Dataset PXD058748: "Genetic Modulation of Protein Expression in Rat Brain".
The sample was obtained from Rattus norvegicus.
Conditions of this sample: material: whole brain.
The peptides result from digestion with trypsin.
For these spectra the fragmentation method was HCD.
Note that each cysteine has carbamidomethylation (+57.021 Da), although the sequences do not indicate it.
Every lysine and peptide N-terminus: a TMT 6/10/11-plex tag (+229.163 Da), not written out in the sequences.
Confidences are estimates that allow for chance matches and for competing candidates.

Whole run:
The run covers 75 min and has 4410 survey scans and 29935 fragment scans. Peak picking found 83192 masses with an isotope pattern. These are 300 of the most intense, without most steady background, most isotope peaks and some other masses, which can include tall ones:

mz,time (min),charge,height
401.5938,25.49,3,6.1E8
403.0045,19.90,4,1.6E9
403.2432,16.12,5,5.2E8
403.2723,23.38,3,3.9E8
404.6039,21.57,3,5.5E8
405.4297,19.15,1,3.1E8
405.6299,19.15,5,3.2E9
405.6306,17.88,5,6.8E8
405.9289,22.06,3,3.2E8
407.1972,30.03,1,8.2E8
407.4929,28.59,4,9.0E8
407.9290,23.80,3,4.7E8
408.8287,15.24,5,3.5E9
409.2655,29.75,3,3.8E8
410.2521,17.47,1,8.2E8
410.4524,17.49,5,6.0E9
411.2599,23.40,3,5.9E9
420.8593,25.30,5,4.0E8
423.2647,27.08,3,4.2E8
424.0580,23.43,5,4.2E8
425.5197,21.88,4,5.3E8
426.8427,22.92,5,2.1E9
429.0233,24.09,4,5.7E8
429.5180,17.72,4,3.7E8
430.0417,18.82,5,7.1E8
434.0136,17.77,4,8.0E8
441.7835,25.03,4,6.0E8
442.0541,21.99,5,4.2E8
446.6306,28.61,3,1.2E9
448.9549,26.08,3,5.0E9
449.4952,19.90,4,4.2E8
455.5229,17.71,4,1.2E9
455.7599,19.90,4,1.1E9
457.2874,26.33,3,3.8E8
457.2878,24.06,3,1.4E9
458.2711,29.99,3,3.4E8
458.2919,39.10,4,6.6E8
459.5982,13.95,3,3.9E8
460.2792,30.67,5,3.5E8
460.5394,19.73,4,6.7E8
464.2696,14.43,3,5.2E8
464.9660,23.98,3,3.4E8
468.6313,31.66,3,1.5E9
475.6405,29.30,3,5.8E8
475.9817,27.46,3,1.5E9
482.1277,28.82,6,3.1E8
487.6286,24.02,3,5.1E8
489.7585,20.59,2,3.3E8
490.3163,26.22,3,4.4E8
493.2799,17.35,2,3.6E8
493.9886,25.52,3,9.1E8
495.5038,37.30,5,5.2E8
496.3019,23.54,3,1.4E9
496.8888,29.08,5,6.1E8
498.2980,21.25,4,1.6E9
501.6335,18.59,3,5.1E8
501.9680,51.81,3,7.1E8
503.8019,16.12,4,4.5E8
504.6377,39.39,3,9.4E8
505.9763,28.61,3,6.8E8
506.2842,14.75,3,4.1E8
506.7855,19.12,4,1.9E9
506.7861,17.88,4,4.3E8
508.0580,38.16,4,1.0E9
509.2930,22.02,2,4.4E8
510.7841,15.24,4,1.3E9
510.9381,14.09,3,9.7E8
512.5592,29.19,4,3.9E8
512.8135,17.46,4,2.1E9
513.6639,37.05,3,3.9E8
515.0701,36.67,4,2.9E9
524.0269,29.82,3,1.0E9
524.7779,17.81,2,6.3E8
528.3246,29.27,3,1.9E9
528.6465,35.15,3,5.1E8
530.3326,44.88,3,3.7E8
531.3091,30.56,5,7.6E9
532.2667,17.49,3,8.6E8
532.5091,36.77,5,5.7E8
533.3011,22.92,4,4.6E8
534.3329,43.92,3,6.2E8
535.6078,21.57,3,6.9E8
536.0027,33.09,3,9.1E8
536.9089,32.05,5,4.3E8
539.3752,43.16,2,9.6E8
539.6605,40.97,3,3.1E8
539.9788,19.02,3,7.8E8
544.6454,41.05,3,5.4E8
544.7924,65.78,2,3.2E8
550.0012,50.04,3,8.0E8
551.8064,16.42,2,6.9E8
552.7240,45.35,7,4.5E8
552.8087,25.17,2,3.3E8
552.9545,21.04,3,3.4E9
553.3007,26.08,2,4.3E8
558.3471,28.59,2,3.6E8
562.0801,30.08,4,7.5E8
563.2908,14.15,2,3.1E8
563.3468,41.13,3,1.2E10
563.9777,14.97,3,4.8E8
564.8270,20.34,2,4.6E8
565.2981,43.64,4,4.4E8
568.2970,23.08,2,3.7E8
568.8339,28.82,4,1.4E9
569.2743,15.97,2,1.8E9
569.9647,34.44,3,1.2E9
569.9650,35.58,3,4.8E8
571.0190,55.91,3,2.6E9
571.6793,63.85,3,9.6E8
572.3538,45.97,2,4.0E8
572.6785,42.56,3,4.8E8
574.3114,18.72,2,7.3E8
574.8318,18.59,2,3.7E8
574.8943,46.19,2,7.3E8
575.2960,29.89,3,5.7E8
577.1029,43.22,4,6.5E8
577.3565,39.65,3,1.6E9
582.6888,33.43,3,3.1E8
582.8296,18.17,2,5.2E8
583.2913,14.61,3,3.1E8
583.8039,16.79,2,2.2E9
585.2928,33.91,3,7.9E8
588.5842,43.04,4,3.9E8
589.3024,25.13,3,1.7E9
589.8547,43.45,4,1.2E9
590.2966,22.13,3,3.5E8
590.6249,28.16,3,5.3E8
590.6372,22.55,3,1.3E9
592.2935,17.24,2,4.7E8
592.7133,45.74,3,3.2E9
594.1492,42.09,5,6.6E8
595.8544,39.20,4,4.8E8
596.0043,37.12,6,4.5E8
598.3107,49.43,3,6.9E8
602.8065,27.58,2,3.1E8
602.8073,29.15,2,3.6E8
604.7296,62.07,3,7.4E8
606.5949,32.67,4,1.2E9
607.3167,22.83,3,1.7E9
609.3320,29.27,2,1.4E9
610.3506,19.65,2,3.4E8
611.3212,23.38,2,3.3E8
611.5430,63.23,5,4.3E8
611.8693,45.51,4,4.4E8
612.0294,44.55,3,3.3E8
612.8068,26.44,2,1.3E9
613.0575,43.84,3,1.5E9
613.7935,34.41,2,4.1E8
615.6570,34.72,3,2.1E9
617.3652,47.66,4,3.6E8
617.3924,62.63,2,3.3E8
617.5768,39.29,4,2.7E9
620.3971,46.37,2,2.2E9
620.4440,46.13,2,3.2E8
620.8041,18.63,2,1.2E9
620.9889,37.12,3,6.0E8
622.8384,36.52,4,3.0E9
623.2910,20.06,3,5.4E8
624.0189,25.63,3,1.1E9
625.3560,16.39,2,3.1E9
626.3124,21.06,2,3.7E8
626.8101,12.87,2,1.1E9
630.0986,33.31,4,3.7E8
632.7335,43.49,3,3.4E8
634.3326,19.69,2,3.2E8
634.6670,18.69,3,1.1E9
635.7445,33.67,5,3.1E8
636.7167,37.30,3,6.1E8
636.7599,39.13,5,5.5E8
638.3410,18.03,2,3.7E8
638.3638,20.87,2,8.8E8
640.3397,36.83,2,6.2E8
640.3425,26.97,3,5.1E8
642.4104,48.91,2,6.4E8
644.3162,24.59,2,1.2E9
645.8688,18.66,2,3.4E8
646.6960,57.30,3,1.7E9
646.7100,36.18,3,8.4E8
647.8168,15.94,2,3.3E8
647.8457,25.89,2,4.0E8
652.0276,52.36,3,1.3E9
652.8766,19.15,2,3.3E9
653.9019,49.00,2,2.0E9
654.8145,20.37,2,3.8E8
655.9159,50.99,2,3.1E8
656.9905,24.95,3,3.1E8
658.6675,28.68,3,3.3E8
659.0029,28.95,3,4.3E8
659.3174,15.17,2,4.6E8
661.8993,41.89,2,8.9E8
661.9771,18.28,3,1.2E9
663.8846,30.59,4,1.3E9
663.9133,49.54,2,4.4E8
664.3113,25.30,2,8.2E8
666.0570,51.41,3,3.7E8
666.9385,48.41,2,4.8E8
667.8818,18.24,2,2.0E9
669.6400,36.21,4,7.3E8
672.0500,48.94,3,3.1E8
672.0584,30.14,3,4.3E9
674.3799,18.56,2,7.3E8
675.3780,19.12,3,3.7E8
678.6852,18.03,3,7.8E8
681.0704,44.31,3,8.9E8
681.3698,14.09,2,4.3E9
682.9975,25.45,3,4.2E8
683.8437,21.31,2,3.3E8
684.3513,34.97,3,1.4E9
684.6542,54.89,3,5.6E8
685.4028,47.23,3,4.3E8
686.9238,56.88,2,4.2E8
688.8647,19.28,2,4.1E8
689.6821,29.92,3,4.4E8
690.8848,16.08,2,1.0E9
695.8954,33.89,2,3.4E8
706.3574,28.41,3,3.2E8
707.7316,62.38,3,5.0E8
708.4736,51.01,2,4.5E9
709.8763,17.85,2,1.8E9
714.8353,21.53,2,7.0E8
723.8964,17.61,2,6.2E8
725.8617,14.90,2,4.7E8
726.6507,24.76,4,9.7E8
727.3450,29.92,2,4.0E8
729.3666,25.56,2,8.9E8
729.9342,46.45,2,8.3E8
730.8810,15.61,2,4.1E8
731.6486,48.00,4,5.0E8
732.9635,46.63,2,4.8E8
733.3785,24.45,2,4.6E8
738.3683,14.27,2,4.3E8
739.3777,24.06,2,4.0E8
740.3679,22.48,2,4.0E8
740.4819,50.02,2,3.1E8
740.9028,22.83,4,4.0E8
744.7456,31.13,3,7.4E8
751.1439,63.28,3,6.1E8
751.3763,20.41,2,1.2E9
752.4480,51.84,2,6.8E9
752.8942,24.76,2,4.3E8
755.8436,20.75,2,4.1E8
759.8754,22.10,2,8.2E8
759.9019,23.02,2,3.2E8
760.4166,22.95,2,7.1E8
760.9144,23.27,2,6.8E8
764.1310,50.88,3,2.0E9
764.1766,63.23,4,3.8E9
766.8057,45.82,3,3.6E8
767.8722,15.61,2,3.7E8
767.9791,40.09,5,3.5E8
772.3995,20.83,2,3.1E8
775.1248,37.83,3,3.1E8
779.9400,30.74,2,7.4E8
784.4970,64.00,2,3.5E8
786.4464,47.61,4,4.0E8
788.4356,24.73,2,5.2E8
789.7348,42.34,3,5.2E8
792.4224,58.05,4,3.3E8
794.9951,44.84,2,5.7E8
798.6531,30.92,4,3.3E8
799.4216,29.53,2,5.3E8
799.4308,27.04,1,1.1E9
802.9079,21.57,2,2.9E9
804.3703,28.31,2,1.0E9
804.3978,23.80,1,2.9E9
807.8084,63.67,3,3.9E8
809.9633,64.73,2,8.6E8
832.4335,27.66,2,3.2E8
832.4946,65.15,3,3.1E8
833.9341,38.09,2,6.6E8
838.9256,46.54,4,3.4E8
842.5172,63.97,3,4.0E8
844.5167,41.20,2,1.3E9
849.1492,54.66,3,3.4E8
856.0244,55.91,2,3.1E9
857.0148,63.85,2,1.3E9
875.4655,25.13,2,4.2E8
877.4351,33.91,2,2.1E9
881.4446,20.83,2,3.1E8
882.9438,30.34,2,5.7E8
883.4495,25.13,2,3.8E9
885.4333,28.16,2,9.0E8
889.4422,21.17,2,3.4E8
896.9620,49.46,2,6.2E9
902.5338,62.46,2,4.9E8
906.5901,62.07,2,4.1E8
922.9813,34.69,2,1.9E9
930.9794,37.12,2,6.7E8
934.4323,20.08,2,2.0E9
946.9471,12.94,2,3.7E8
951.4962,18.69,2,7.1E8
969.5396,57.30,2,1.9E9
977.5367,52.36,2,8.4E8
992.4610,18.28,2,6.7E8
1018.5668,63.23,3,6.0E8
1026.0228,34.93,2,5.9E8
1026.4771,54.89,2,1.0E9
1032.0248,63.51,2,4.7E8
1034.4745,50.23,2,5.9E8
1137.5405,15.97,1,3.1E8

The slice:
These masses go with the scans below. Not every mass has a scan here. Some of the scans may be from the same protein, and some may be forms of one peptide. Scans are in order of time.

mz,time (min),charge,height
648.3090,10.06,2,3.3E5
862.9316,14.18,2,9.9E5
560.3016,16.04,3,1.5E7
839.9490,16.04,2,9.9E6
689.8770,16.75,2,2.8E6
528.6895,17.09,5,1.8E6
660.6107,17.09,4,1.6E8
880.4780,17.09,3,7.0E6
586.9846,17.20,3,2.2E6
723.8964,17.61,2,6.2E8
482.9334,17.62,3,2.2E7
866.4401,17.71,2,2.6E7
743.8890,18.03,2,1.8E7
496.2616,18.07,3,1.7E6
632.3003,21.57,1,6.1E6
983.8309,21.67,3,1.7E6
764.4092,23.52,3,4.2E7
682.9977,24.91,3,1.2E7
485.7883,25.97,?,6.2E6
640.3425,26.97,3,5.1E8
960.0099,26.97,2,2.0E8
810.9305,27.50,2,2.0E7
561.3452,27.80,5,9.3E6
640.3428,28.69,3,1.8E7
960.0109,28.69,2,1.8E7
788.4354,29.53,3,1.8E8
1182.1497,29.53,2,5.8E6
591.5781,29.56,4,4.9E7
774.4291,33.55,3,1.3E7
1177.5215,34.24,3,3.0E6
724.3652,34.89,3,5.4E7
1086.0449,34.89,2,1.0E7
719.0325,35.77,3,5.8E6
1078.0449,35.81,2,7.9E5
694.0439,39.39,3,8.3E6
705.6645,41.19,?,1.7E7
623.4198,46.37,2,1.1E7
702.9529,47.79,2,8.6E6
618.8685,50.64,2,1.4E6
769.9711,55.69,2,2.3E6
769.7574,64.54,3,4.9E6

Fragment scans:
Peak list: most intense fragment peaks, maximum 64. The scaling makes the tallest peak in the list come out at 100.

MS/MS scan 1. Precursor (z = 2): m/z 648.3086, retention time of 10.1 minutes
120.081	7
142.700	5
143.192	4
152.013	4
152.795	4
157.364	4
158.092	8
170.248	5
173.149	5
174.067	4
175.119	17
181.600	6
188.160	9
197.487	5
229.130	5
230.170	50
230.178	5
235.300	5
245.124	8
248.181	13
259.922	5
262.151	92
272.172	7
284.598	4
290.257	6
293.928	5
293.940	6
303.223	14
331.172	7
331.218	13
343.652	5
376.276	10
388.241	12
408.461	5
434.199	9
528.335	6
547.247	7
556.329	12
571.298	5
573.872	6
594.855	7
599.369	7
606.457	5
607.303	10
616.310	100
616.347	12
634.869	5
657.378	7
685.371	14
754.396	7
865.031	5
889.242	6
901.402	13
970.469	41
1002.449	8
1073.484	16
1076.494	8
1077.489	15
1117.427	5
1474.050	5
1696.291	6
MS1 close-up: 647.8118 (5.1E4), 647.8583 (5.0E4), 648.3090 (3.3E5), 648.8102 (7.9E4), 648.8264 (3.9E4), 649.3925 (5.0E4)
Peptide: TGPAESM[+15.9949]DSR 99%
Matched peaks: 616.310 prec-64^2, 262.151 y2, 230.170 tag ion, 970.469 b8-64, 175.119 y1, 685.371 b5, 303.223 a1, 901.402 y9-64, 331.218 b1, 556.329 b4, 388.241 b2, 158.092 y1-17, 245.124 y2-17, 657.378 a5, 754.396 b6-18, 547.247 y5-64, 528.335 a4

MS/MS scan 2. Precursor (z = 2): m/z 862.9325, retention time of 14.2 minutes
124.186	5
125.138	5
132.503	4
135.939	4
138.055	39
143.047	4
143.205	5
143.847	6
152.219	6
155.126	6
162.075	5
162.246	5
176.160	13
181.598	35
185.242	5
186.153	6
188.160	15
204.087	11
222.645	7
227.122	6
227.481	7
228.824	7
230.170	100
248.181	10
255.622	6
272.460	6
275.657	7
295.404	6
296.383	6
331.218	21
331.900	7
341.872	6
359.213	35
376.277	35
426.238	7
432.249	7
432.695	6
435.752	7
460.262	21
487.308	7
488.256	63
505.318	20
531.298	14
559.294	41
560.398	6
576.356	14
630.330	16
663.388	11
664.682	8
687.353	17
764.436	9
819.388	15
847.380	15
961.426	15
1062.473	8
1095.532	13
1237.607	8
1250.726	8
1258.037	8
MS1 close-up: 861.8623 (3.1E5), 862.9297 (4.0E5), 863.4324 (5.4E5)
Peptide: EEAAGCNTSAEK 99%
Matched peaks: 230.170 tag ion, 488.256 b2, 559.294 b3, 359.213 b1, 376.277 y1, 460.262 a2, 331.218 a1, 505.318 y2, 687.353 b5, 630.330 b4, 961.426 b7, 819.388 a6, 847.380 b6, 576.356 y3, 531.298 a3, 1095.532 y8, 663.388 y4, 764.436 y5, 1237.607 y10, 1062.473 b8, 487.308 y2-18

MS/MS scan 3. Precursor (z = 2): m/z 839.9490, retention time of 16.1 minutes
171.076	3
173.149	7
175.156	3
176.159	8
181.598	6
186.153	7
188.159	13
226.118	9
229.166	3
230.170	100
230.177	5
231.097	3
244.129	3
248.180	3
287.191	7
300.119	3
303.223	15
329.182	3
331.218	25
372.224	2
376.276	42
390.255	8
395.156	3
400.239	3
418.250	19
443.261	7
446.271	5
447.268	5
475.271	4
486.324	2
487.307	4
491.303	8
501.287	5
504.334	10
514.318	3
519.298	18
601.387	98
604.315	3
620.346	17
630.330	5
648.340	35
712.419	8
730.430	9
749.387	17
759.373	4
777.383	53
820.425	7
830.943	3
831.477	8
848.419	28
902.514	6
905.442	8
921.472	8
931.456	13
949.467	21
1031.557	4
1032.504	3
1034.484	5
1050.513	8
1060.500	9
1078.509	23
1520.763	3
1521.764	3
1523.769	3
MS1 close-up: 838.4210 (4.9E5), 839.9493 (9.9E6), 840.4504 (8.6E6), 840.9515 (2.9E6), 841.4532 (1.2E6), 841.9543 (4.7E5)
Peptide: TSTEEATEPQK 99%
Matched peaks: 230.170 tag ion, 601.387 y3, 777.383 b5, 376.276 y1, 648.340 b4, 848.419 b6, 331.218 b1, 1078.509 b8, 949.467 b7, 418.250 b2, 519.298 b3, 749.387 a5, 620.346 a4, 303.223 a1, 931.456 b7-18, 504.334 y2, 226.118 int(PQ), 730.430 y4, 1060.500 b8-18, 1050.513 a8, 921.472 a7, 390.255 a2, 831.477 y5, 712.419 y4-18, 491.303 a3, 820.425 a6, 902.514 y6, 501.287 b3-18, 630.330 b4-18, 487.307 y2-17, 1031.557 y7, 759.373 b5-18, 830.943 prec-18^2, 231.097 int(TE), 400.239 b2-18, 486.324 y2-18

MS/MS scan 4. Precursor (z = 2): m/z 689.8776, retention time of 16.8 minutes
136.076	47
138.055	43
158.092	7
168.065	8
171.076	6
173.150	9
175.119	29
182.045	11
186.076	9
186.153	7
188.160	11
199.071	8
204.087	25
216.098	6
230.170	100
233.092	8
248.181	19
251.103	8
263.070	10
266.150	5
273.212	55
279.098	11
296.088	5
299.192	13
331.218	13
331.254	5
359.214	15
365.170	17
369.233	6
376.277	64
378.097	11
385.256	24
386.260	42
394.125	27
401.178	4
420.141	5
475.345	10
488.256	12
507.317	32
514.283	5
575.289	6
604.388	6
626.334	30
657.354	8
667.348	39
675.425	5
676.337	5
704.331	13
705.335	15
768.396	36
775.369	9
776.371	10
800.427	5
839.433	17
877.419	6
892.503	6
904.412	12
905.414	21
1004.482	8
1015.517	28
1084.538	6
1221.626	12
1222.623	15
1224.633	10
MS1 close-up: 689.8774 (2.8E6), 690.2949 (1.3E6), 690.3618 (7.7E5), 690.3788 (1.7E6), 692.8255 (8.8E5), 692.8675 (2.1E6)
Peptide: EESEAEVK 99%
Matched peaks: 230.170 tag ion, 376.277 y1, 359.214 b1, 331.218 a1, 704.331 b4, 488.256 b2, 904.412 b6, 475.345 y2, 775.369 b5, 575.289 b3, 604.388 y3, 675.425 y4, 676.337 a4

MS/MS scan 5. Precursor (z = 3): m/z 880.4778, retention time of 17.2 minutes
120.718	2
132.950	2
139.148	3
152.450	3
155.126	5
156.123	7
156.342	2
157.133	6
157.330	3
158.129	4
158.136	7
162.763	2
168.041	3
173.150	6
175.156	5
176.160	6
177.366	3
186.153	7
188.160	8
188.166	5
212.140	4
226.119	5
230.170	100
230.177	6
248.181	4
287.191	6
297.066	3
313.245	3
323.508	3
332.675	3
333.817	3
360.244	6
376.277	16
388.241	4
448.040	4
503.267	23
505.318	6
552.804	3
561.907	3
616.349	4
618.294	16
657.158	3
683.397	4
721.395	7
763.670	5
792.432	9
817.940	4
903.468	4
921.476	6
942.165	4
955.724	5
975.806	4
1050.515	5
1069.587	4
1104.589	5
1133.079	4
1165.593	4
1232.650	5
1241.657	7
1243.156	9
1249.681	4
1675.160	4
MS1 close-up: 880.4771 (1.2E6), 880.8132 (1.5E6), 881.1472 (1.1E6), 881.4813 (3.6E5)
Peptide: GTDDKEQKEEASEEK 99%
Matched peaks: 230.170 tag ion, 503.267 b3, 618.294 b4, 376.277 y1, 792.432 y5, 721.395 y4, 287.191 b1, 360.244 a2, 921.476 y6, 505.318 y2, 1050.515 y7, 1104.589 b6, 1232.650 b7, 616.349 y3-18, 388.241 b2, 903.468 y6-18, 552.804 b6^2

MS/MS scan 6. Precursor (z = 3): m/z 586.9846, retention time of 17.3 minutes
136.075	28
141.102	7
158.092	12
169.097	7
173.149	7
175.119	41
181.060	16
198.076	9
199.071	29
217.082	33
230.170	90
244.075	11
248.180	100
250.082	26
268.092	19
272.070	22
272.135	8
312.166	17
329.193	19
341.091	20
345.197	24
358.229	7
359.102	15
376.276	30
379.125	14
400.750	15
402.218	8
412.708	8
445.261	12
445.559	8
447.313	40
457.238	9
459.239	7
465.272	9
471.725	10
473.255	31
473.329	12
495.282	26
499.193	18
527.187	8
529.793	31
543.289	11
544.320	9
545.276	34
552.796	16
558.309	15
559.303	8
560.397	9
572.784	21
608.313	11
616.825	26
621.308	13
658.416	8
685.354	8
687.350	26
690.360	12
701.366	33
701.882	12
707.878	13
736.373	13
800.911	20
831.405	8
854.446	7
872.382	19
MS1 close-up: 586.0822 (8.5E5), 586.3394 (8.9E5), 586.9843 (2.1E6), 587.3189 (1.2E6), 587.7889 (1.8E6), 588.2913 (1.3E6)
Peptide: DGALDEENKPGR 99%
Matched peaks: 230.170 tag ion, 175.119 y1, 701.366 b5, 473.255 b3, 529.793 y7^2, 345.197 b1, 329.193 y3, 312.166 y3-17, 400.750 y5^2, 707.878 y11^2, 158.092 y1-17, 445.261 a3, 465.272 y6^2, 402.218 b2

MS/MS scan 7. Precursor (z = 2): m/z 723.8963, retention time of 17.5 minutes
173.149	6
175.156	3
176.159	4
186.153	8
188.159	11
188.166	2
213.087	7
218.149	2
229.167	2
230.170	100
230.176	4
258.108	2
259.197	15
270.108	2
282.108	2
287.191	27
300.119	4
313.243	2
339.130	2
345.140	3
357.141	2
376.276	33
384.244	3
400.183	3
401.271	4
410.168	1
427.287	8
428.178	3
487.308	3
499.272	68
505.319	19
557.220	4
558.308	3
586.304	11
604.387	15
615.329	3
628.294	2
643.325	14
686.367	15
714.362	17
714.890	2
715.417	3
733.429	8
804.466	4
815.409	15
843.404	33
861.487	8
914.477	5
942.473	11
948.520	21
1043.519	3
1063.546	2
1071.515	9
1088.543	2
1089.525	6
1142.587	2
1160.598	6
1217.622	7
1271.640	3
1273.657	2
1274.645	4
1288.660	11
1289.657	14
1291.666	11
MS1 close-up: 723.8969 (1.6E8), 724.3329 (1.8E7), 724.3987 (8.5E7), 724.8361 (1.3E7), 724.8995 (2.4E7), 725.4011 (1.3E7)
Peptide: GPDSGAEVEK 99%
Matched peaks: 230.170 tag ion, 499.272 b3, 843.404 b7, 376.276 y1, 287.191 b1, 948.520 y7, 505.319 y2, 714.362 b6, 259.197 a1, 604.387 y3, 815.409 a7, 686.367 a6, 643.325 b5, 586.304 b4, 942.473 b8, 1071.515 b9, 861.487 y6, 733.429 y4, 213.087 int(PD), 1160.598 y9, 914.477 a8, 804.466 y5, 300.119 int(PDS), 557.220 int(PDSGAE), 345.140 int(SGAE), 1043.519 a9, 384.244 b2, 428.178 int(PDSGA), 487.308 y2-18, 558.308 a4, 715.417 y4-18, 615.329 a5, 357.141 int(PDSG), 1063.546 y8, 714.890 prec-18^2, 282.108 int(PDS-18), 258.108 int(GAE), 1142.587 y9-18

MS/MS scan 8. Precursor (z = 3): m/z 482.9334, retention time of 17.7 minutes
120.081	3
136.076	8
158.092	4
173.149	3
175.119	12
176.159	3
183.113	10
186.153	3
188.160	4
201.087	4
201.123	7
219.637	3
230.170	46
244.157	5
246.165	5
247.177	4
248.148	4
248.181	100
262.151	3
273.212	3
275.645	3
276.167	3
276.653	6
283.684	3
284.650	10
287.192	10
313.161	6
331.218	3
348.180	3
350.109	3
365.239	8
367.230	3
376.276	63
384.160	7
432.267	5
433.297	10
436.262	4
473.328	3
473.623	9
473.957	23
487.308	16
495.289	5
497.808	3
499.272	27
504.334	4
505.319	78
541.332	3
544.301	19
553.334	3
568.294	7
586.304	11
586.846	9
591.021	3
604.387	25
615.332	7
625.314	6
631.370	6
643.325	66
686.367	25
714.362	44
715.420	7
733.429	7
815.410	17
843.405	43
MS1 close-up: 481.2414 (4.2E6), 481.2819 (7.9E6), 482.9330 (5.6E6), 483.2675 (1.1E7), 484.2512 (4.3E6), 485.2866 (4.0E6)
Same neutral mass as scan 7, at another charge and at about the same time. The peaks in common include that scan's b4, b5, b6, b7, y1, y2, y3 and y4.
Peptide: GPDSGAEVEK 99%
Matched peaks: 505.319 y2, 643.325 b5, 376.276 y1, 230.170 tag ion, 714.362 b6, 843.405 b7, 499.272 b3, 686.367 a6, 604.387 y3, 815.410 a7, 487.308 y2-18, 586.304 b4, 287.192 b1, 715.420 y4-18, 733.429 y4, 568.294 b4-18, 615.332 a5, 625.314 b5-18, 244.157 y2-18^2, 201.087 int(AE)

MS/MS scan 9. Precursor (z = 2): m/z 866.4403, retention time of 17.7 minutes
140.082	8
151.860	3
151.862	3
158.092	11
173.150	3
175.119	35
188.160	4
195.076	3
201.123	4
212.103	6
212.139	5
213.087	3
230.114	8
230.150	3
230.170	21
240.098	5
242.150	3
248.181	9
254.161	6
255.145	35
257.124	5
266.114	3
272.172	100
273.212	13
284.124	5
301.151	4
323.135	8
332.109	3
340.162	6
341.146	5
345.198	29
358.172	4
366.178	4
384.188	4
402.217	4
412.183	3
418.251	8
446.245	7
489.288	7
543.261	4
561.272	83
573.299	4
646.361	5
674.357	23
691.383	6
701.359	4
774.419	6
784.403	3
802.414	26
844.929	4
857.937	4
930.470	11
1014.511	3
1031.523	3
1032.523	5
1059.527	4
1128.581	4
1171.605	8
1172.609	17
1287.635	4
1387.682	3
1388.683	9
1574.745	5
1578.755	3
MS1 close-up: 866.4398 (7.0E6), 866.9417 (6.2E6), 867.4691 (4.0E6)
Peptide: DTDLQQTQATEPR 99%
Matched peaks: 272.172 y2, 561.272 b3, 175.119 y1, 255.145 y2-17, 345.198 b1, 802.414 b5, 674.357 b4, 230.170 tag ion, 158.092 y1-17, 930.470 b6, 418.251 a2, 230.114 int(QT), 1171.605 y10, 446.245 b2, 774.419 a5, 254.161 y2-18, 212.103 int(QT-18), 340.162 int(QQT-18), 646.361 a4, 257.124 int(QQ), 358.172 int(QQT), 384.188 y3-17, 543.261 b3-18, 701.359 y6, 301.151 int(TQA), 573.299 y5, 784.403 b5-18, 1031.523 b7, 242.150 int(LQ), 1387.682 y12

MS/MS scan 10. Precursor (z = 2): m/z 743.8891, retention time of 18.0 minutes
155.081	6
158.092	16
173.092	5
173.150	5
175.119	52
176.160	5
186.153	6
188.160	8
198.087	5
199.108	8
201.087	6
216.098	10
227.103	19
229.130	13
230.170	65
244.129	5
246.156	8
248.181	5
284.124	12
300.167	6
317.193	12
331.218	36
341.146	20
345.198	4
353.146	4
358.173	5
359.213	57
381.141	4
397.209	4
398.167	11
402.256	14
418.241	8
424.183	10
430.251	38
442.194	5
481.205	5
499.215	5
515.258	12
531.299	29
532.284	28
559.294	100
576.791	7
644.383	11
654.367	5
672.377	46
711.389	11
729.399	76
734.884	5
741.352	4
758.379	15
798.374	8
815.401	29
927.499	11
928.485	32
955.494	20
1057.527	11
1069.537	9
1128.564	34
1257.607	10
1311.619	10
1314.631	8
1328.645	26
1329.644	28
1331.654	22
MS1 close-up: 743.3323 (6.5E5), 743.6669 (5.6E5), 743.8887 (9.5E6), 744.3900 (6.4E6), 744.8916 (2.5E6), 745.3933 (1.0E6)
Peptide: EAELGPENTAAR 99%
Matched peaks: 559.294 b3, 729.399 b5, 230.170 tag ion, 359.213 b1, 175.119 y1, 672.377 b4, 430.251 b2, 331.218 a1, 1128.564 y11, 928.485 y9, 531.299 a3, 815.401 y8, 532.284 y5, 341.146 int(PEN), 955.494 b7, 227.103 int(PE), 158.092 y1-17, 758.379 y7, 402.256 a2, 229.130 y2-17, 284.124 int(GPE), 515.258 y5-17, 317.193 y3, 711.389 b5-18, 1057.527 y10, 644.383 a4, 927.499 a7, 398.167 int(GPEN), 216.098 int(NT), 1069.537 b8, 246.156 y2, 199.108 int(PE-28), 418.241 y4, 798.374 y8-17, 155.081 int(GP), 300.167 y3-17, 201.087 int(AE), 198.087 int(NT-18), 173.092 int(TA), 442.194 int(PENT), 734.884 prec-18^2, 358.173 int(NTAA), 244.129 int(TAA), 654.367 b4-18, 741.352 y7-17, 397.209 int(ELGP)

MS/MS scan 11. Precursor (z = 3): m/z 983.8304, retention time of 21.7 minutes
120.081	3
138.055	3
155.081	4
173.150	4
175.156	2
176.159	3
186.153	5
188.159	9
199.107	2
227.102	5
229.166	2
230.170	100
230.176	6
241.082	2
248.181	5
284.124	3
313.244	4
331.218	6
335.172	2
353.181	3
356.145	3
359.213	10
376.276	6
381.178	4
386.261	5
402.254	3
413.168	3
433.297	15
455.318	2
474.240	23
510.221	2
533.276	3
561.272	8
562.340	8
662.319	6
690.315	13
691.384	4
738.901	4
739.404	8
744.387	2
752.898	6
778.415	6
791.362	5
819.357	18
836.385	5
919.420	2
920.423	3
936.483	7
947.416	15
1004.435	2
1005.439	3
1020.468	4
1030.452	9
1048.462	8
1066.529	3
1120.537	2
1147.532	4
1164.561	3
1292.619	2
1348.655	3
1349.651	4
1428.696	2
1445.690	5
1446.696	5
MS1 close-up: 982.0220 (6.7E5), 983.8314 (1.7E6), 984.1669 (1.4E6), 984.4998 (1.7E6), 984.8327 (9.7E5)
Peptide: EDSEEQTVKPGPEEGTSEEGK 99%
Matched peaks: 230.170 tag ion, 474.240 b2, 819.357 b5, 433.297 y2, 947.416 b6, 690.315 b4, 359.213 b1, 1030.452 b7-18, 1048.462 b7, 562.340 y3, 561.272 b3, 936.483 y7, 752.898 b9^2, 662.319 a4, 331.218 a1, 376.276 y1, 778.415 y5, 227.102 int(PE), 1446.696 y12 isotope, 1445.690 y12, 791.362 a5, 1020.468 a7, 691.384 y4, 1349.651 y11 isotope, 1147.532 b8, 381.178 int(PGPE), 155.081 int(PG), 356.145 int(PEE), 413.168 int(GPEE), 284.124 int(GPE), 1348.655 y11, 919.420 a6, 199.107 int(PE-28), 455.318 int(KP), 510.221 int(PGPEE), 744.387 b9-17^2

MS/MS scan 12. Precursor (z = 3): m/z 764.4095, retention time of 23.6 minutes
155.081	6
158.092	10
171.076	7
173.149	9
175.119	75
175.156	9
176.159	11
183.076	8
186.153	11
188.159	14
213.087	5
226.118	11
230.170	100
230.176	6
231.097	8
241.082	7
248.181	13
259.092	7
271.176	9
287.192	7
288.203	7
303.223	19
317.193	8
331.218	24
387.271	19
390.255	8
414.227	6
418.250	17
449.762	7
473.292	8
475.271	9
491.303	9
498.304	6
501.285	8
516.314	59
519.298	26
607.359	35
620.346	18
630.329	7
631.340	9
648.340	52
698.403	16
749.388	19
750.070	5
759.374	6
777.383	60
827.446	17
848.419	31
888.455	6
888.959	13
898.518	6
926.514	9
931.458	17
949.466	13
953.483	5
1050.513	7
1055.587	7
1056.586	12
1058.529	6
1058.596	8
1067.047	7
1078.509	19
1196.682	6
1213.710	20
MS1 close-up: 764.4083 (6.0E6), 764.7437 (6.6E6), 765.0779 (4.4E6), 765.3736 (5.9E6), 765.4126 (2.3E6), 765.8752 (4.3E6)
Relative to scan 3, the neutral mass is about 612.32 Da heavier. The peaks in common include that scan's b1, b2, b3, b4, b5, b6, b7 and b8. Moved by the same mass: scan 3's y3 to 1213.710 (y8 here).
Peptide: TSTEEATEPQKDEVLR 99%
Matched peaks: 230.170 tag ion, 175.119 y1, 777.383 b5, 516.314 y4, 648.340 b4, 607.359 y8^2, 848.419 b6, 519.298 b3, 331.218 b1, 1213.710 y8, 749.388 a5, 1078.509 b8, 303.223 a1, 387.271 y3, 620.346 a4, 418.250 b2, 931.458 b7-18, 827.446 int(PQKDE), 698.403 int(PQKD), 949.466 b7, 888.959 b12^2 isotope, 226.118 int(PQ), 158.092 y1-17, 271.176 y2-17, 491.303 a3, 926.514 int(PQKDEV), 631.340 y5, 390.255 a2, 473.292 int(KD), 231.097 int(TE), 501.285 b3-18, 259.092 int(EE), 288.203 y2, 630.329 b4-18, 241.082 int(EE-18), 1050.513 a8, 888.455 b12^2, 498.304 y4-18, 759.374 b5-18, 1196.682 y8-17, 213.087 int(TE-18)

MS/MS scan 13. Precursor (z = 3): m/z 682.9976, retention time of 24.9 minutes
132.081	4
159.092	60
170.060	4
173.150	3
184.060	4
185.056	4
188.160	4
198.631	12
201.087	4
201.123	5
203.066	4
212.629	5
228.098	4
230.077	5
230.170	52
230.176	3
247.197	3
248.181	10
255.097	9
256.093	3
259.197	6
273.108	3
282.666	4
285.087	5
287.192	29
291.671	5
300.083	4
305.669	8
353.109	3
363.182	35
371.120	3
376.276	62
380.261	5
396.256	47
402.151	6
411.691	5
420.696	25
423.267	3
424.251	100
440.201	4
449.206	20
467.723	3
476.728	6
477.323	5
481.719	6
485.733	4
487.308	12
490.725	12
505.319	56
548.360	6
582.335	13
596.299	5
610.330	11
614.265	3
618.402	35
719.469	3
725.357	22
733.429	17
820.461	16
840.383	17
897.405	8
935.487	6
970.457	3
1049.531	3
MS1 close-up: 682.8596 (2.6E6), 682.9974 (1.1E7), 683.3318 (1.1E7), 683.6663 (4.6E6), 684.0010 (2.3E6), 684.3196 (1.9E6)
Peptide: GHWDDGTNDSDLEK 99%
Matched peaks: 424.251 b2, 376.276 y1, 159.092 imm. W, 505.319 y2, 230.170 tag ion, 396.256 a2, 363.182 b4^2, 618.402 y3, 287.192 b1, 420.696 b5^2, 725.357 b4, 449.206 b6^2, 840.383 b5, 733.429 y4, 820.461 y5, 582.335 a3, 490.725 b7-18^2, 487.308 y2-18, 610.330 b3, 305.669 b3^2, 897.405 b6, 259.197 a1, 935.487 y6, 411.691 b5-18^2, 212.629 b2^2, 230.077 int(ND), 440.201 b6-18^2, 203.066 int(DS), 185.056 int(DS-18), 614.265 b9^2, 1049.531 y7

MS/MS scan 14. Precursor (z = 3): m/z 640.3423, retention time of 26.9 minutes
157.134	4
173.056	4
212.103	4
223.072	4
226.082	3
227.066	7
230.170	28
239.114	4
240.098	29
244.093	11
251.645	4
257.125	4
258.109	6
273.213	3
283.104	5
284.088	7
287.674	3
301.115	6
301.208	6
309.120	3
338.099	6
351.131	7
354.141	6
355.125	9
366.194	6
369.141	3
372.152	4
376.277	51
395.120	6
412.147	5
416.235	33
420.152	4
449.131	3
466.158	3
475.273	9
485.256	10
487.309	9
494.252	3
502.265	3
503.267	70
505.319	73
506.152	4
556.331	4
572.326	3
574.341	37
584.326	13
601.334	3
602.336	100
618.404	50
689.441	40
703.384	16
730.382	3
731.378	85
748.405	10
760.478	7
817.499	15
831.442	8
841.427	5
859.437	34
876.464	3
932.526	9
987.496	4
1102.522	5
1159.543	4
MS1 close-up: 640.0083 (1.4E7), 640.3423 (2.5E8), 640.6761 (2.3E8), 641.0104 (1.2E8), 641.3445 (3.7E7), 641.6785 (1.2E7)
Peptide: ADSVEQQDGAALEK 99%
Matched peaks: 602.336 b4, 731.378 b5, 505.319 y2, 503.267 b3, 376.277 y1, 618.404 y3, 689.441 y4, 574.341 a4, 859.437 b6, 416.235 b2, 240.098 int(EQ-18), 230.170 tag ion, 703.384 a5, 817.499 y6, 584.326 b4-18, 244.093 int(QD), 485.256 b3-18, 932.526 y7, 487.309 y2-18, 475.273 a3, 831.442 a6, 760.478 y5, 301.115 int(QDG), 301.208 b1, 258.109 int(EQ), 841.427 b6-18, 1102.522 b8, 1159.543 b9, 987.496 b7, 173.056 int(DG), 372.152 int(QQD), 257.125 int(QQ), 273.213 a1

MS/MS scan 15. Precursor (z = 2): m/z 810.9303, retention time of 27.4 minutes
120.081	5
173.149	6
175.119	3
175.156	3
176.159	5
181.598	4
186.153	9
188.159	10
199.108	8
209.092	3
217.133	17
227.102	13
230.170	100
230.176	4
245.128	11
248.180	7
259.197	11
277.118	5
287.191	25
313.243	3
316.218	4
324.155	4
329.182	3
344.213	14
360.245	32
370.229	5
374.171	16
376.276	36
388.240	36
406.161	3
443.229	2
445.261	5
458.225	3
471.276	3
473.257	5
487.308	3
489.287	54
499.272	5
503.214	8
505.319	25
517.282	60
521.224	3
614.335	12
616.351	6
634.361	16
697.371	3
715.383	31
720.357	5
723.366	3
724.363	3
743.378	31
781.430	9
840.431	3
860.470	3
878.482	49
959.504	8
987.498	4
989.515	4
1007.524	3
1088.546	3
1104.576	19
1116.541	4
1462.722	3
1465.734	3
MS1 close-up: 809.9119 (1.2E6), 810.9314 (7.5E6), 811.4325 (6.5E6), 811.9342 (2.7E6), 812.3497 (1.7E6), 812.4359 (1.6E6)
Peptide: GTEPEPFEEK 99%
Matched peaks: 230.170 tag ion, 517.282 b3, 489.287 a3, 878.482 y5, 376.276 y1, 388.240 b2, 360.245 a2, 715.383 a5, 743.378 b5, 505.319 y2, 287.191 b1, 1104.576 y7, 217.133 int(PF-28), 374.171 int(EPF), 634.361 y3, 227.102 int(EP), 614.335 b4, 259.197 a1, 245.128 int(PF), 781.430 y4, 199.108 int(EP-28), 503.214 int(EPFE), 959.504 a7, 616.351 y3-18, 370.229 b2-18, 277.118 int(FE), 120.081 imm. F, 499.272 b3-18, 989.515 y6-18, 1116.541 b8, 324.155 int(PEP), 987.498 b7, 487.308 y2-18, 840.431 b6, 860.470 y5-18, 1088.546 a8, 209.092 int(EP-18), 406.161 int(FEE), 1007.524 y6

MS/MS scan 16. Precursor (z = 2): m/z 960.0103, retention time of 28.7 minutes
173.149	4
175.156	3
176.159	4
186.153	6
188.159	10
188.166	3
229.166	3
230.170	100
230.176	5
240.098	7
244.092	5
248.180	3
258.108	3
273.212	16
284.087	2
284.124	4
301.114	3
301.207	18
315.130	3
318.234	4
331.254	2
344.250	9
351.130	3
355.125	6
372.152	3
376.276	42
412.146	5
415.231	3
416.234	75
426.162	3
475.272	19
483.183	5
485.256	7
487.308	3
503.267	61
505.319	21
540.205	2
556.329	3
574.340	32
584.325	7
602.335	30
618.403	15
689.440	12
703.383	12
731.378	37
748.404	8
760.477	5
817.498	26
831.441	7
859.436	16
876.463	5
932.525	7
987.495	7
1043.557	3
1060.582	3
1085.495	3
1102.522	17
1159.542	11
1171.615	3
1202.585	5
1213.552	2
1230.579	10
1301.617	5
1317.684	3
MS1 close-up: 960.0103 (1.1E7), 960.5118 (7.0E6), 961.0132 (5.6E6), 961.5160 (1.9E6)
The same neutral mass as scan 14, at another charge, but 2 min later. Recurring here: scan 14's b9, y1, y2, y3, y4, y5, y6 and y7.
Peptide: ADSVEQQDGAALEK 99%
Matched peaks: 230.170 tag ion, 416.234 b2, 503.267 b3, 376.276 y1, 731.378 b5, 574.340 a4, 602.335 b4, 817.498 y6, 505.319 y2, 475.272 a3, 301.207 b1, 1102.522 b8, 273.212 a1, 859.436 b6, 618.403 y3, 689.440 y4, 703.383 a5, 1159.542 b9, 1230.579 b10, 240.098 int(EQ-18), 831.441 a6, 584.325 b4-18, 485.256 b3-18, 932.525 y7, 987.495 b7, 244.092 int(QD), 1202.585 a10, 1301.617 b11, 760.477 y5, 1085.495 b8-17, 315.130 int(DGAA), 487.308 y2-18, 258.108 int(EQ), 1060.582 y8, 1043.557 y8-17, 301.114 int(QDG), 372.152 int(QQD), 1317.684 y10, 1171.615 y9-17, 1213.552 b10-17

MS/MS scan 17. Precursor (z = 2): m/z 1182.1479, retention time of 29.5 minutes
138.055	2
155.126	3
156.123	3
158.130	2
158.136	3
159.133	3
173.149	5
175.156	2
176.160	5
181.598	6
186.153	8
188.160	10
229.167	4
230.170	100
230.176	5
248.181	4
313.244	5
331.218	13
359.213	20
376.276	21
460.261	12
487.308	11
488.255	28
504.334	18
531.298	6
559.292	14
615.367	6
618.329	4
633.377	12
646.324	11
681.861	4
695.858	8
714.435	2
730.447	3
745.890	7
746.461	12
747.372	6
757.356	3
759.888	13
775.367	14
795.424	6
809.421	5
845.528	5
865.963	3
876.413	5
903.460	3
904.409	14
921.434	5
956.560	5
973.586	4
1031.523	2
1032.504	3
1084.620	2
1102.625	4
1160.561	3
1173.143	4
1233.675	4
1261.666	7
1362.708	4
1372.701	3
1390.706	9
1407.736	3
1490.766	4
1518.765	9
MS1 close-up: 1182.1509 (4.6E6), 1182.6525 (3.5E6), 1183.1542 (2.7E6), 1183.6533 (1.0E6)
Peptide: EEASEEKEQVLEQK 99%
Matched peaks: 230.170 tag ion, 488.255 b2, 376.276 y1, 359.213 b1, 504.334 y2, 904.409 b6, 775.367 b5, 559.292 b3, 331.218 a1, 759.888 b9^2, 460.261 a2, 746.461 y4, 633.377 y3, 487.308 y2-17, 646.324 b4, 1518.765 b9, 1390.706 b8, 695.858 b8^2, 1261.666 b7, 747.372 a5, 531.298 a3, 615.367 y3-18, 956.560 y6-17, 809.421 b10^2, 845.528 y5, 876.413 a6, 618.329 a4, 1362.708 a8, 973.586 y6, 1102.625 y7, 1233.675 a7, 1490.766 a9, 1173.143 prec-18^2, 730.447 y8^2, 865.963 b11^2, 757.356 b5-18, 1372.701 b8-18, 714.435 int(KEQV), 1084.620 y7-18

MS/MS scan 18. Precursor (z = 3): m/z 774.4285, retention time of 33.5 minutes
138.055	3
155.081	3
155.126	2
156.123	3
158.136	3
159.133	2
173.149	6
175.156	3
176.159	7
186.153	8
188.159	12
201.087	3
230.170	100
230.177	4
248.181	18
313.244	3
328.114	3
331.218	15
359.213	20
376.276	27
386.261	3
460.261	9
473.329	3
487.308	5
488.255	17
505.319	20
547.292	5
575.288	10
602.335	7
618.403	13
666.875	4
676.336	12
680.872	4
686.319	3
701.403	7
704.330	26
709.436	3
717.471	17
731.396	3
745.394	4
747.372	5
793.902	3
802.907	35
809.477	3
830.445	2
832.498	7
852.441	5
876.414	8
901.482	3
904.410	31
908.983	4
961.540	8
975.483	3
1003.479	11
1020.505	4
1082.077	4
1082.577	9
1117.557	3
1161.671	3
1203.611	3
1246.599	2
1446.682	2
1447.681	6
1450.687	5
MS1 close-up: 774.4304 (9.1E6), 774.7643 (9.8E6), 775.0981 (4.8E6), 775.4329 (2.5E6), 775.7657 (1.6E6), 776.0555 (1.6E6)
Against scan 4, this peptide measures about 942.52 Da heavier. Shared peaks include scan 4's b1, b2, b3, b4, b6 and y1.
Peptide: EESEAEVKEDVIEK 99%
Matched peaks: 230.170 tag ion, 802.907 b10^2, 904.410 b6, 376.276 y1, 704.330 b4, 359.213 b1, 505.319 y2, 717.471 y4, 488.255 b2, 331.218 a1, 618.403 y3, 676.336 a4, 1003.479 b7, 575.288 b3, 460.261 a2, 961.540 y6, 876.414 a6, 701.403 int(VKED), 832.498 y5, 602.335 int(KED), 547.292 a3, 487.308 y2-18, 852.441 b11^2, 680.872 b8^2, 745.394 b9^2, 908.983 b12^2, 975.483 a7, 201.087 int(EA), 793.902 b10-18^2, 809.477 y10^2, 709.436 y8^2, 686.319 b4-18

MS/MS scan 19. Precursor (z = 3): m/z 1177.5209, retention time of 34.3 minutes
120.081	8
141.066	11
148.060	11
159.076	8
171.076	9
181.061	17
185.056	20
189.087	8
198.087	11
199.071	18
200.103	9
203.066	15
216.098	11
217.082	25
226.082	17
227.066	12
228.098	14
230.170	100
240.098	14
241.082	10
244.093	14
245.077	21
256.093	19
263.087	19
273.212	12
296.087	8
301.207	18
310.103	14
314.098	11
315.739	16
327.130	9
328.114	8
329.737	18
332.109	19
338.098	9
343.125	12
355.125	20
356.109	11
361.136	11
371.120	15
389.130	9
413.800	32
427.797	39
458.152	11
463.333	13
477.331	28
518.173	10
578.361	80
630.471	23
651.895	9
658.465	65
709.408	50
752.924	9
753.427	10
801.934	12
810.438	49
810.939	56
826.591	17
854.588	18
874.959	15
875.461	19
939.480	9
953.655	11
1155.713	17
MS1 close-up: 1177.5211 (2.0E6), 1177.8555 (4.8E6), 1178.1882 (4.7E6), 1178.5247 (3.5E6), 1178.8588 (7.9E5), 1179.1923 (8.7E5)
Peptide: AKPVVSDFDSDEEQDENEQSEASGTDDE 90%
Matched peaks: 230.170 tag ion, 578.361 b7^2, 658.465 b2, 810.939 b11^2 isotope, 709.408 b9^2, 810.438 b11^2, 427.797 b4^2, 477.331 b5^2, 217.082 int(SE), 630.471 a2, 245.077 y2-18, 185.056 int(SD-18), 263.087 y2, 875.461 b12^2 isotope, 332.109 int(SDE), 301.207 b1, 854.588 b4, 199.071 int(SE-18), 329.737 b2^2, 1155.713 b7, 826.591 a4, 874.959 b12^2, 203.066 int(SD), 244.093 int(QD), 273.212 a1, 148.060 y1, 361.136 int(SGTD), 198.087 int(QS-18), 314.098 int(SDE-18), 141.066 int(AS-18), 953.655 b5, 216.098 int(QS), 753.427 b10^2 isotope, 518.173 y5-18, 752.924 b10^2, 939.480 b13^2, 651.895 b8^2, 389.130 int(GTDD), 189.087 int(SE-28), 120.081 imm. F, 159.076 int(AS)

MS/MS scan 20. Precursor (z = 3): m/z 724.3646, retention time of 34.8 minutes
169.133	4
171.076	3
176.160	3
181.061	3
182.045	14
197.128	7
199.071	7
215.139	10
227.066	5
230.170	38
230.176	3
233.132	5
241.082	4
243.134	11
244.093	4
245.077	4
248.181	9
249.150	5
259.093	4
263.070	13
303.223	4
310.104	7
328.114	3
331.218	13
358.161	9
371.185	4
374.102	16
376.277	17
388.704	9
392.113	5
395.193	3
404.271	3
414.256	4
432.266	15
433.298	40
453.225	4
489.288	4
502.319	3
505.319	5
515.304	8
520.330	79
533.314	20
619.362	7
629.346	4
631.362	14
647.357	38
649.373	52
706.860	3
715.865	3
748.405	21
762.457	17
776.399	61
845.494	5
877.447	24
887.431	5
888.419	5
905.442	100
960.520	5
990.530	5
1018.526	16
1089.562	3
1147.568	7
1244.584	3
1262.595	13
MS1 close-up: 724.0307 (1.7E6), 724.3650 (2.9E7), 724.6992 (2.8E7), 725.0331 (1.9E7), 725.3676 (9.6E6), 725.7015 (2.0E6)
Peptide: TTTNEELEDM[+15.9949]LESGK 99%
Matched peaks: 905.442 b6, 520.330 y3, 776.399 b5, 649.373 y4, 433.298 y2, 647.357 b4, 230.170 tag ion, 877.447 a6, 748.405 a5, 533.314 b3, 762.457 y5, 376.277 y1, 1018.526 b7, 374.102 int(EDM[+15.9949]-18), 432.266 b2, 631.362 y4-18, 263.070 int(DM[+15.9949]), 331.218 b1, 1262.595 b9, 243.134 int(EL), 215.139 int(EL-28), 358.161 int(LED), 515.304 b3-18, 619.362 a4, 1147.568 b8, 960.520 y7-64, 887.431 b6-18, 845.494 y6-64, 888.419 b6-17, 227.066 int(ED-18), 990.530 a7, 505.319 a3, 392.113 int(EDM[+15.9949]), 303.223 a1, 629.346 b4-18, 245.077 int(ED), 259.093 int(EE), 241.082 int(EE-18), 414.256 b2-18, 244.093 int(NE), 502.319 y3-18, 1244.584 b9-18, 1089.562 y8-64, 404.271 a2

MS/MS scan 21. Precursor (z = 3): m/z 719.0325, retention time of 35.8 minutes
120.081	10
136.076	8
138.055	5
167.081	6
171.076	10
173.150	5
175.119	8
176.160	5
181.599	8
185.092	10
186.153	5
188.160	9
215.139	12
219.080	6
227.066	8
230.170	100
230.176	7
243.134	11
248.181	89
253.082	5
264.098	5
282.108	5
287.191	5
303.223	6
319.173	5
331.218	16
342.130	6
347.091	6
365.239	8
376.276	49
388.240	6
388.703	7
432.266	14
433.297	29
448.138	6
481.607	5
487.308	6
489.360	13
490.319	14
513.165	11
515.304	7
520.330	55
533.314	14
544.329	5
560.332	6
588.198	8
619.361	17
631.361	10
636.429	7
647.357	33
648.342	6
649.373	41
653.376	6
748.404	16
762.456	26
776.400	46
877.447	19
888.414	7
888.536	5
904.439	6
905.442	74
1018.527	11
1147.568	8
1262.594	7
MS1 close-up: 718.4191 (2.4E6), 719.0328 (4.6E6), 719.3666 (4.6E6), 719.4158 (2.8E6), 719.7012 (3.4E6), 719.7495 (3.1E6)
Against scan 20, this peptide measures about 16.00 Da lighter. Shared peaks include that scan's b7, b8, b9, y1, y2, y3, y4 and y5.
Peptide: TTTNEELEDMLESGK 99%
Matched peaks: 230.170 tag ion, 905.442 b6, 520.330 y3, 376.276 y1, 776.400 b5, 649.373 y4, 647.357 b4, 433.297 y2, 762.456 y5, 877.447 a6, 619.361 a4, 748.404 a5, 331.218 b1, 533.314 b3, 432.266 b2, 215.139 int(EL-28), 1018.527 b7, 243.134 int(EL), 631.361 y4-18, 1147.568 b8, 888.414 b6-17, 1262.594 b9, 515.304 b3-18, 303.223 a1

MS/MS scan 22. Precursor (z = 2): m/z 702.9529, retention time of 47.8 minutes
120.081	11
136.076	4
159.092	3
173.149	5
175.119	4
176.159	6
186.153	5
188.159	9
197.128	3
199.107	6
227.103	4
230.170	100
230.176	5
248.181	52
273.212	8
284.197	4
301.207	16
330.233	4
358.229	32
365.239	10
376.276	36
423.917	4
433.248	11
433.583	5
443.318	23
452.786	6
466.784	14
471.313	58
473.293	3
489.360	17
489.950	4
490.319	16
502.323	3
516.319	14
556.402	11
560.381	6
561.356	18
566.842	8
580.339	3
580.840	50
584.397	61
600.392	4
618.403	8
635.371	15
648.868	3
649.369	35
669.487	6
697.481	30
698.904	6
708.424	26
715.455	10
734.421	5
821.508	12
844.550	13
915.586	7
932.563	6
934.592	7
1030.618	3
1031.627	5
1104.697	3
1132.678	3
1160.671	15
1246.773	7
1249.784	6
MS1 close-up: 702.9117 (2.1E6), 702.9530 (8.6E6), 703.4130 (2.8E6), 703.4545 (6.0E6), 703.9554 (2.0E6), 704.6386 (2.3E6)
Peptide: AGLLIFANK 99%
Matched peaks: 230.170 tag ion, 584.397 b4, 471.313 b3, 376.276 y1, 358.229 b2, 697.481 b5, 708.424 y4, 443.318 a3, 561.356 y3, 301.207 b1, 490.319 y2, 844.550 b6, 821.508 y5, 556.402 a4, 120.081 imm. F, 273.212 a1, 934.592 y6, 915.586 b7, 669.487 a5, 330.233 a2, 284.197 int(GLL), 1104.697 y8, 473.293 y2-17

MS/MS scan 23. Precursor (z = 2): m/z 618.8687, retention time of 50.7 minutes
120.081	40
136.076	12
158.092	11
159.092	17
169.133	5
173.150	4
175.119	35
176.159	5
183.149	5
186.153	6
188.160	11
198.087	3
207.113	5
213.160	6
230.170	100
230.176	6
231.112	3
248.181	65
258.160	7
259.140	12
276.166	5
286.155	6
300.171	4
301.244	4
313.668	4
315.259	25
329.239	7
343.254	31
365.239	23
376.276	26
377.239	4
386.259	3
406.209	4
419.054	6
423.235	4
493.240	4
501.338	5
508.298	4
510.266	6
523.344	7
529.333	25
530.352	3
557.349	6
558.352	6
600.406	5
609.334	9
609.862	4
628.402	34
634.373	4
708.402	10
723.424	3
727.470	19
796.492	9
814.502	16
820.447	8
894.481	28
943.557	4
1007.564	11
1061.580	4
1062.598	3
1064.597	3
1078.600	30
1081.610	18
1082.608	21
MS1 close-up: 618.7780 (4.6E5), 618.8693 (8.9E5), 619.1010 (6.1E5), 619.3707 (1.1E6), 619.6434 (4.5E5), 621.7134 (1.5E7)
Peptide: LWVVSFTR 99%
Matched peaks: 230.170 tag ion, 120.081 imm. F, 175.119 y1, 628.402 b3, 343.254 b1, 894.481 y7, 529.333 b2, 315.259 a1, 727.470 b4, 159.092 imm. W, 814.502 b5, 259.140 y2-17, 158.092 y1-17, 708.402 y6, 796.492 b5-18, 609.334 y5, 258.160 int(WV-28), 286.155 int(WV), 510.266 y4, 600.406 a3, 276.166 y2, 501.338 a2, 943.557 b6-18, 609.862 prec-18^2, 406.209 y3-17, 423.235 y3, 493.240 y4-17

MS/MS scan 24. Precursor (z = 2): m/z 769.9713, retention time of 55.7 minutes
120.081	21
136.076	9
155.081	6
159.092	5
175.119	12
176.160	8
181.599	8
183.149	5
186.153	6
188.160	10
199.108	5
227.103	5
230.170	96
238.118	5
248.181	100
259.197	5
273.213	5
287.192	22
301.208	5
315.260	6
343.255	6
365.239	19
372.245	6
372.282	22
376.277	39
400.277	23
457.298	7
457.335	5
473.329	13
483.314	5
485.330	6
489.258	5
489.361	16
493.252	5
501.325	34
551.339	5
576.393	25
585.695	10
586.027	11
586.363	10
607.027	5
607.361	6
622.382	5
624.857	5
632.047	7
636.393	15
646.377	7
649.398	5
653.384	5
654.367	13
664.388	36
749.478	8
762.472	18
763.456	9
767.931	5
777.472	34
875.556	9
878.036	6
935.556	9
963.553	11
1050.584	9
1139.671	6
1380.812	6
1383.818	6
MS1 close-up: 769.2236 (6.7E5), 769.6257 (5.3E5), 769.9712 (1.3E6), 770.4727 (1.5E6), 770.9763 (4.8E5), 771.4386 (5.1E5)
Peptide: GLTYLWSLK 99%
Matched peaks: 230.170 tag ion, 376.277 y1, 664.388 b4, 501.325 b3, 777.472 b5, 576.393 y3, 400.277 b2, 372.282 a2, 287.192 b1, 762.472 y4, 489.361 y2, 636.393 a4, 473.329 a3, 963.553 b6, 875.556 y5, 1050.584 b7, 136.076 imm. Y, 935.556 a6, 749.478 a5, 646.377 b4-18, 1139.671 y7, 259.197 a1, 159.092 imm. W, 483.314 b3-18

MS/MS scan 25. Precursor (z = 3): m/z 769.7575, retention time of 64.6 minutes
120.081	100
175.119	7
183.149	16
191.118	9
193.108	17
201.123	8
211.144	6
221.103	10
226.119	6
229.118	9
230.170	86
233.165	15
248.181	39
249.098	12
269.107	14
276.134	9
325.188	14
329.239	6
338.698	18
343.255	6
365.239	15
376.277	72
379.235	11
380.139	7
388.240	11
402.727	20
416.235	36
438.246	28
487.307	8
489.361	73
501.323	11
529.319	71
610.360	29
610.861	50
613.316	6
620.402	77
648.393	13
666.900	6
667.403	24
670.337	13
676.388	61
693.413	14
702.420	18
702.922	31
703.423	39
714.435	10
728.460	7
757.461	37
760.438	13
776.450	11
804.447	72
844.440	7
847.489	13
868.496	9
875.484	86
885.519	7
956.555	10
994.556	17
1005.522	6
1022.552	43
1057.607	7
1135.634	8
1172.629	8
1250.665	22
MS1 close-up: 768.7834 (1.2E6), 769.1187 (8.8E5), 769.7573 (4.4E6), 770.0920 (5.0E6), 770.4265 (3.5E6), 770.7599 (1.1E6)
Peptide: GELFQAFIDTAQHMLK 99%
Matched peaks: 120.081 imm. F, 230.170 tag ion, 875.484 b6, 620.402 y3, 489.361 y2, 376.277 y1, 804.447 b5, 529.319 b3, 676.388 b4, 1022.552 b7, 757.461 y4, 416.235 b2, 1250.665 b9, 994.556 a7, 269.107 int(HM), 648.393 a4, 847.489 a6, 379.235 y4^2, 388.240 a2, 501.323 a3, 776.450 a5, 956.555 y6, 229.118 int(ID), 868.496 y5-17, 276.134 int(FQ), 201.123 int(ID-28), 1135.634 b8, 1172.629 y8, 844.440 b13^2, 1057.607 y7, 885.519 y5, 1005.522 b7-17

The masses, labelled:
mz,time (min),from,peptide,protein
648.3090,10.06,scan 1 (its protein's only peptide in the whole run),TGPAESM[+15.9949]DSR,Sipa1l1 (rests on one peptide)
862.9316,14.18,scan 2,EEAAGCNTSAEK,Map1a
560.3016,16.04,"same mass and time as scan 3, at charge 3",TSTEEATEPQK,Map1a
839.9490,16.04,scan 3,TSTEEATEPQK,Map1a
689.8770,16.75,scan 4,EESEAEVK,Map1a
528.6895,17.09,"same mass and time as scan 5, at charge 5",GTDDKEQKEEASEEK,Map1a
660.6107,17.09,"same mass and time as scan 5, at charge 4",GTDDKEQKEEASEEK,Map1a
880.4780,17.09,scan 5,GTDDKEQKEEASEEK,Map1a
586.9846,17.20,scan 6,DGALDEENKPGR,Map1a
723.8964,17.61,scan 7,GPDSGAEVEK,Map1a
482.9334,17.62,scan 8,GPDSGAEVEK,Map1a
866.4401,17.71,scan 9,DTDLQQTQATEPR,Map1a
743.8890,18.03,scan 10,EAELGPENTAAR,Map1a
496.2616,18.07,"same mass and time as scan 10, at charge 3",EAELGPENTAAR,Map1a
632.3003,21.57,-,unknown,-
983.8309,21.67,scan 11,EDSEEQTVKPGPEEGTSEEGK,Map1a
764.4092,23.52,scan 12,TSTEEATEPQKDEVLR,Map1a
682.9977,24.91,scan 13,GHWDDGTNDSDLEK,Map1a
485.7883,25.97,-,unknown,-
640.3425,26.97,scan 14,ADSVEQQDGAALEK,Map1a
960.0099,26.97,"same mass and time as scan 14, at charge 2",ADSVEQQDGAALEK,Map1a
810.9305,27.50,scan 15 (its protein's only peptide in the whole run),GTEPEPFEEK,Mrpl2 (rests on one peptide)
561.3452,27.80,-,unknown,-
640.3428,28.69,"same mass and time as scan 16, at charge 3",ADSVEQQDGAALEK,Map1a
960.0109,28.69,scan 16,ADSVEQQDGAALEK,Map1a
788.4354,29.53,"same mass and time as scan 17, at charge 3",EEASEEKEQVLEQK,Map1a
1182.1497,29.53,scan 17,EEASEEKEQVLEQK,Map1a
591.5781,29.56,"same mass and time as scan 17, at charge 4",EEASEEKEQVLEQK,Map1a
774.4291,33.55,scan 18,EESEAEVKEDVIEK,Map1a
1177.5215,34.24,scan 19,AKPVVSDFDSDEEQDENEQSEASGTDDE,Smarca2
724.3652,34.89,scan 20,TTTNEELEDM[+15.9949]LESGK,Stx1b
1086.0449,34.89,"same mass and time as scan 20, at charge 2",TTTNEELEDM[+15.9949]LESGK,Stx1b
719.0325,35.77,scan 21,TTTNEELEDMLESGK,Stx1b
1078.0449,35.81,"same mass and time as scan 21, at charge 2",TTTNEELEDMLESGK,Stx1b
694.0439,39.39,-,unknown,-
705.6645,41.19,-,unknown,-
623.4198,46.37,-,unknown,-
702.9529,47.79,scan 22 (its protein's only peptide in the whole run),AGLLIFANK,Arl5a (rests on one peptide)
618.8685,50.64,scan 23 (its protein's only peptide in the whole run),LWVVSFTR,Wdsub1 (rests on one peptide)
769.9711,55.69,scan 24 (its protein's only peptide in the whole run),GLTYLWSLK,Map2k5 (rests on one peptide)
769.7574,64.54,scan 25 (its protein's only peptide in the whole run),GELFQAFIDTAQHMLK,Tubgcp4 (rests on one peptide)

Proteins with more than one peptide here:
- Scans 2, 3, 4, 5, 6, 7, 8, 9, 10, 11, 12, 13, 14, 16, 17 and 18: 14 peptides of Microtubule-associated protein 1A (Map1a, P34926). These scans cover residues 608-617, 629-654, 1035-1055, 1112-1127, 1359-1370, 1426-1438, 1493-1514, 1572-1585, 1970-1981 and 2068-2081 of its 2774 residues.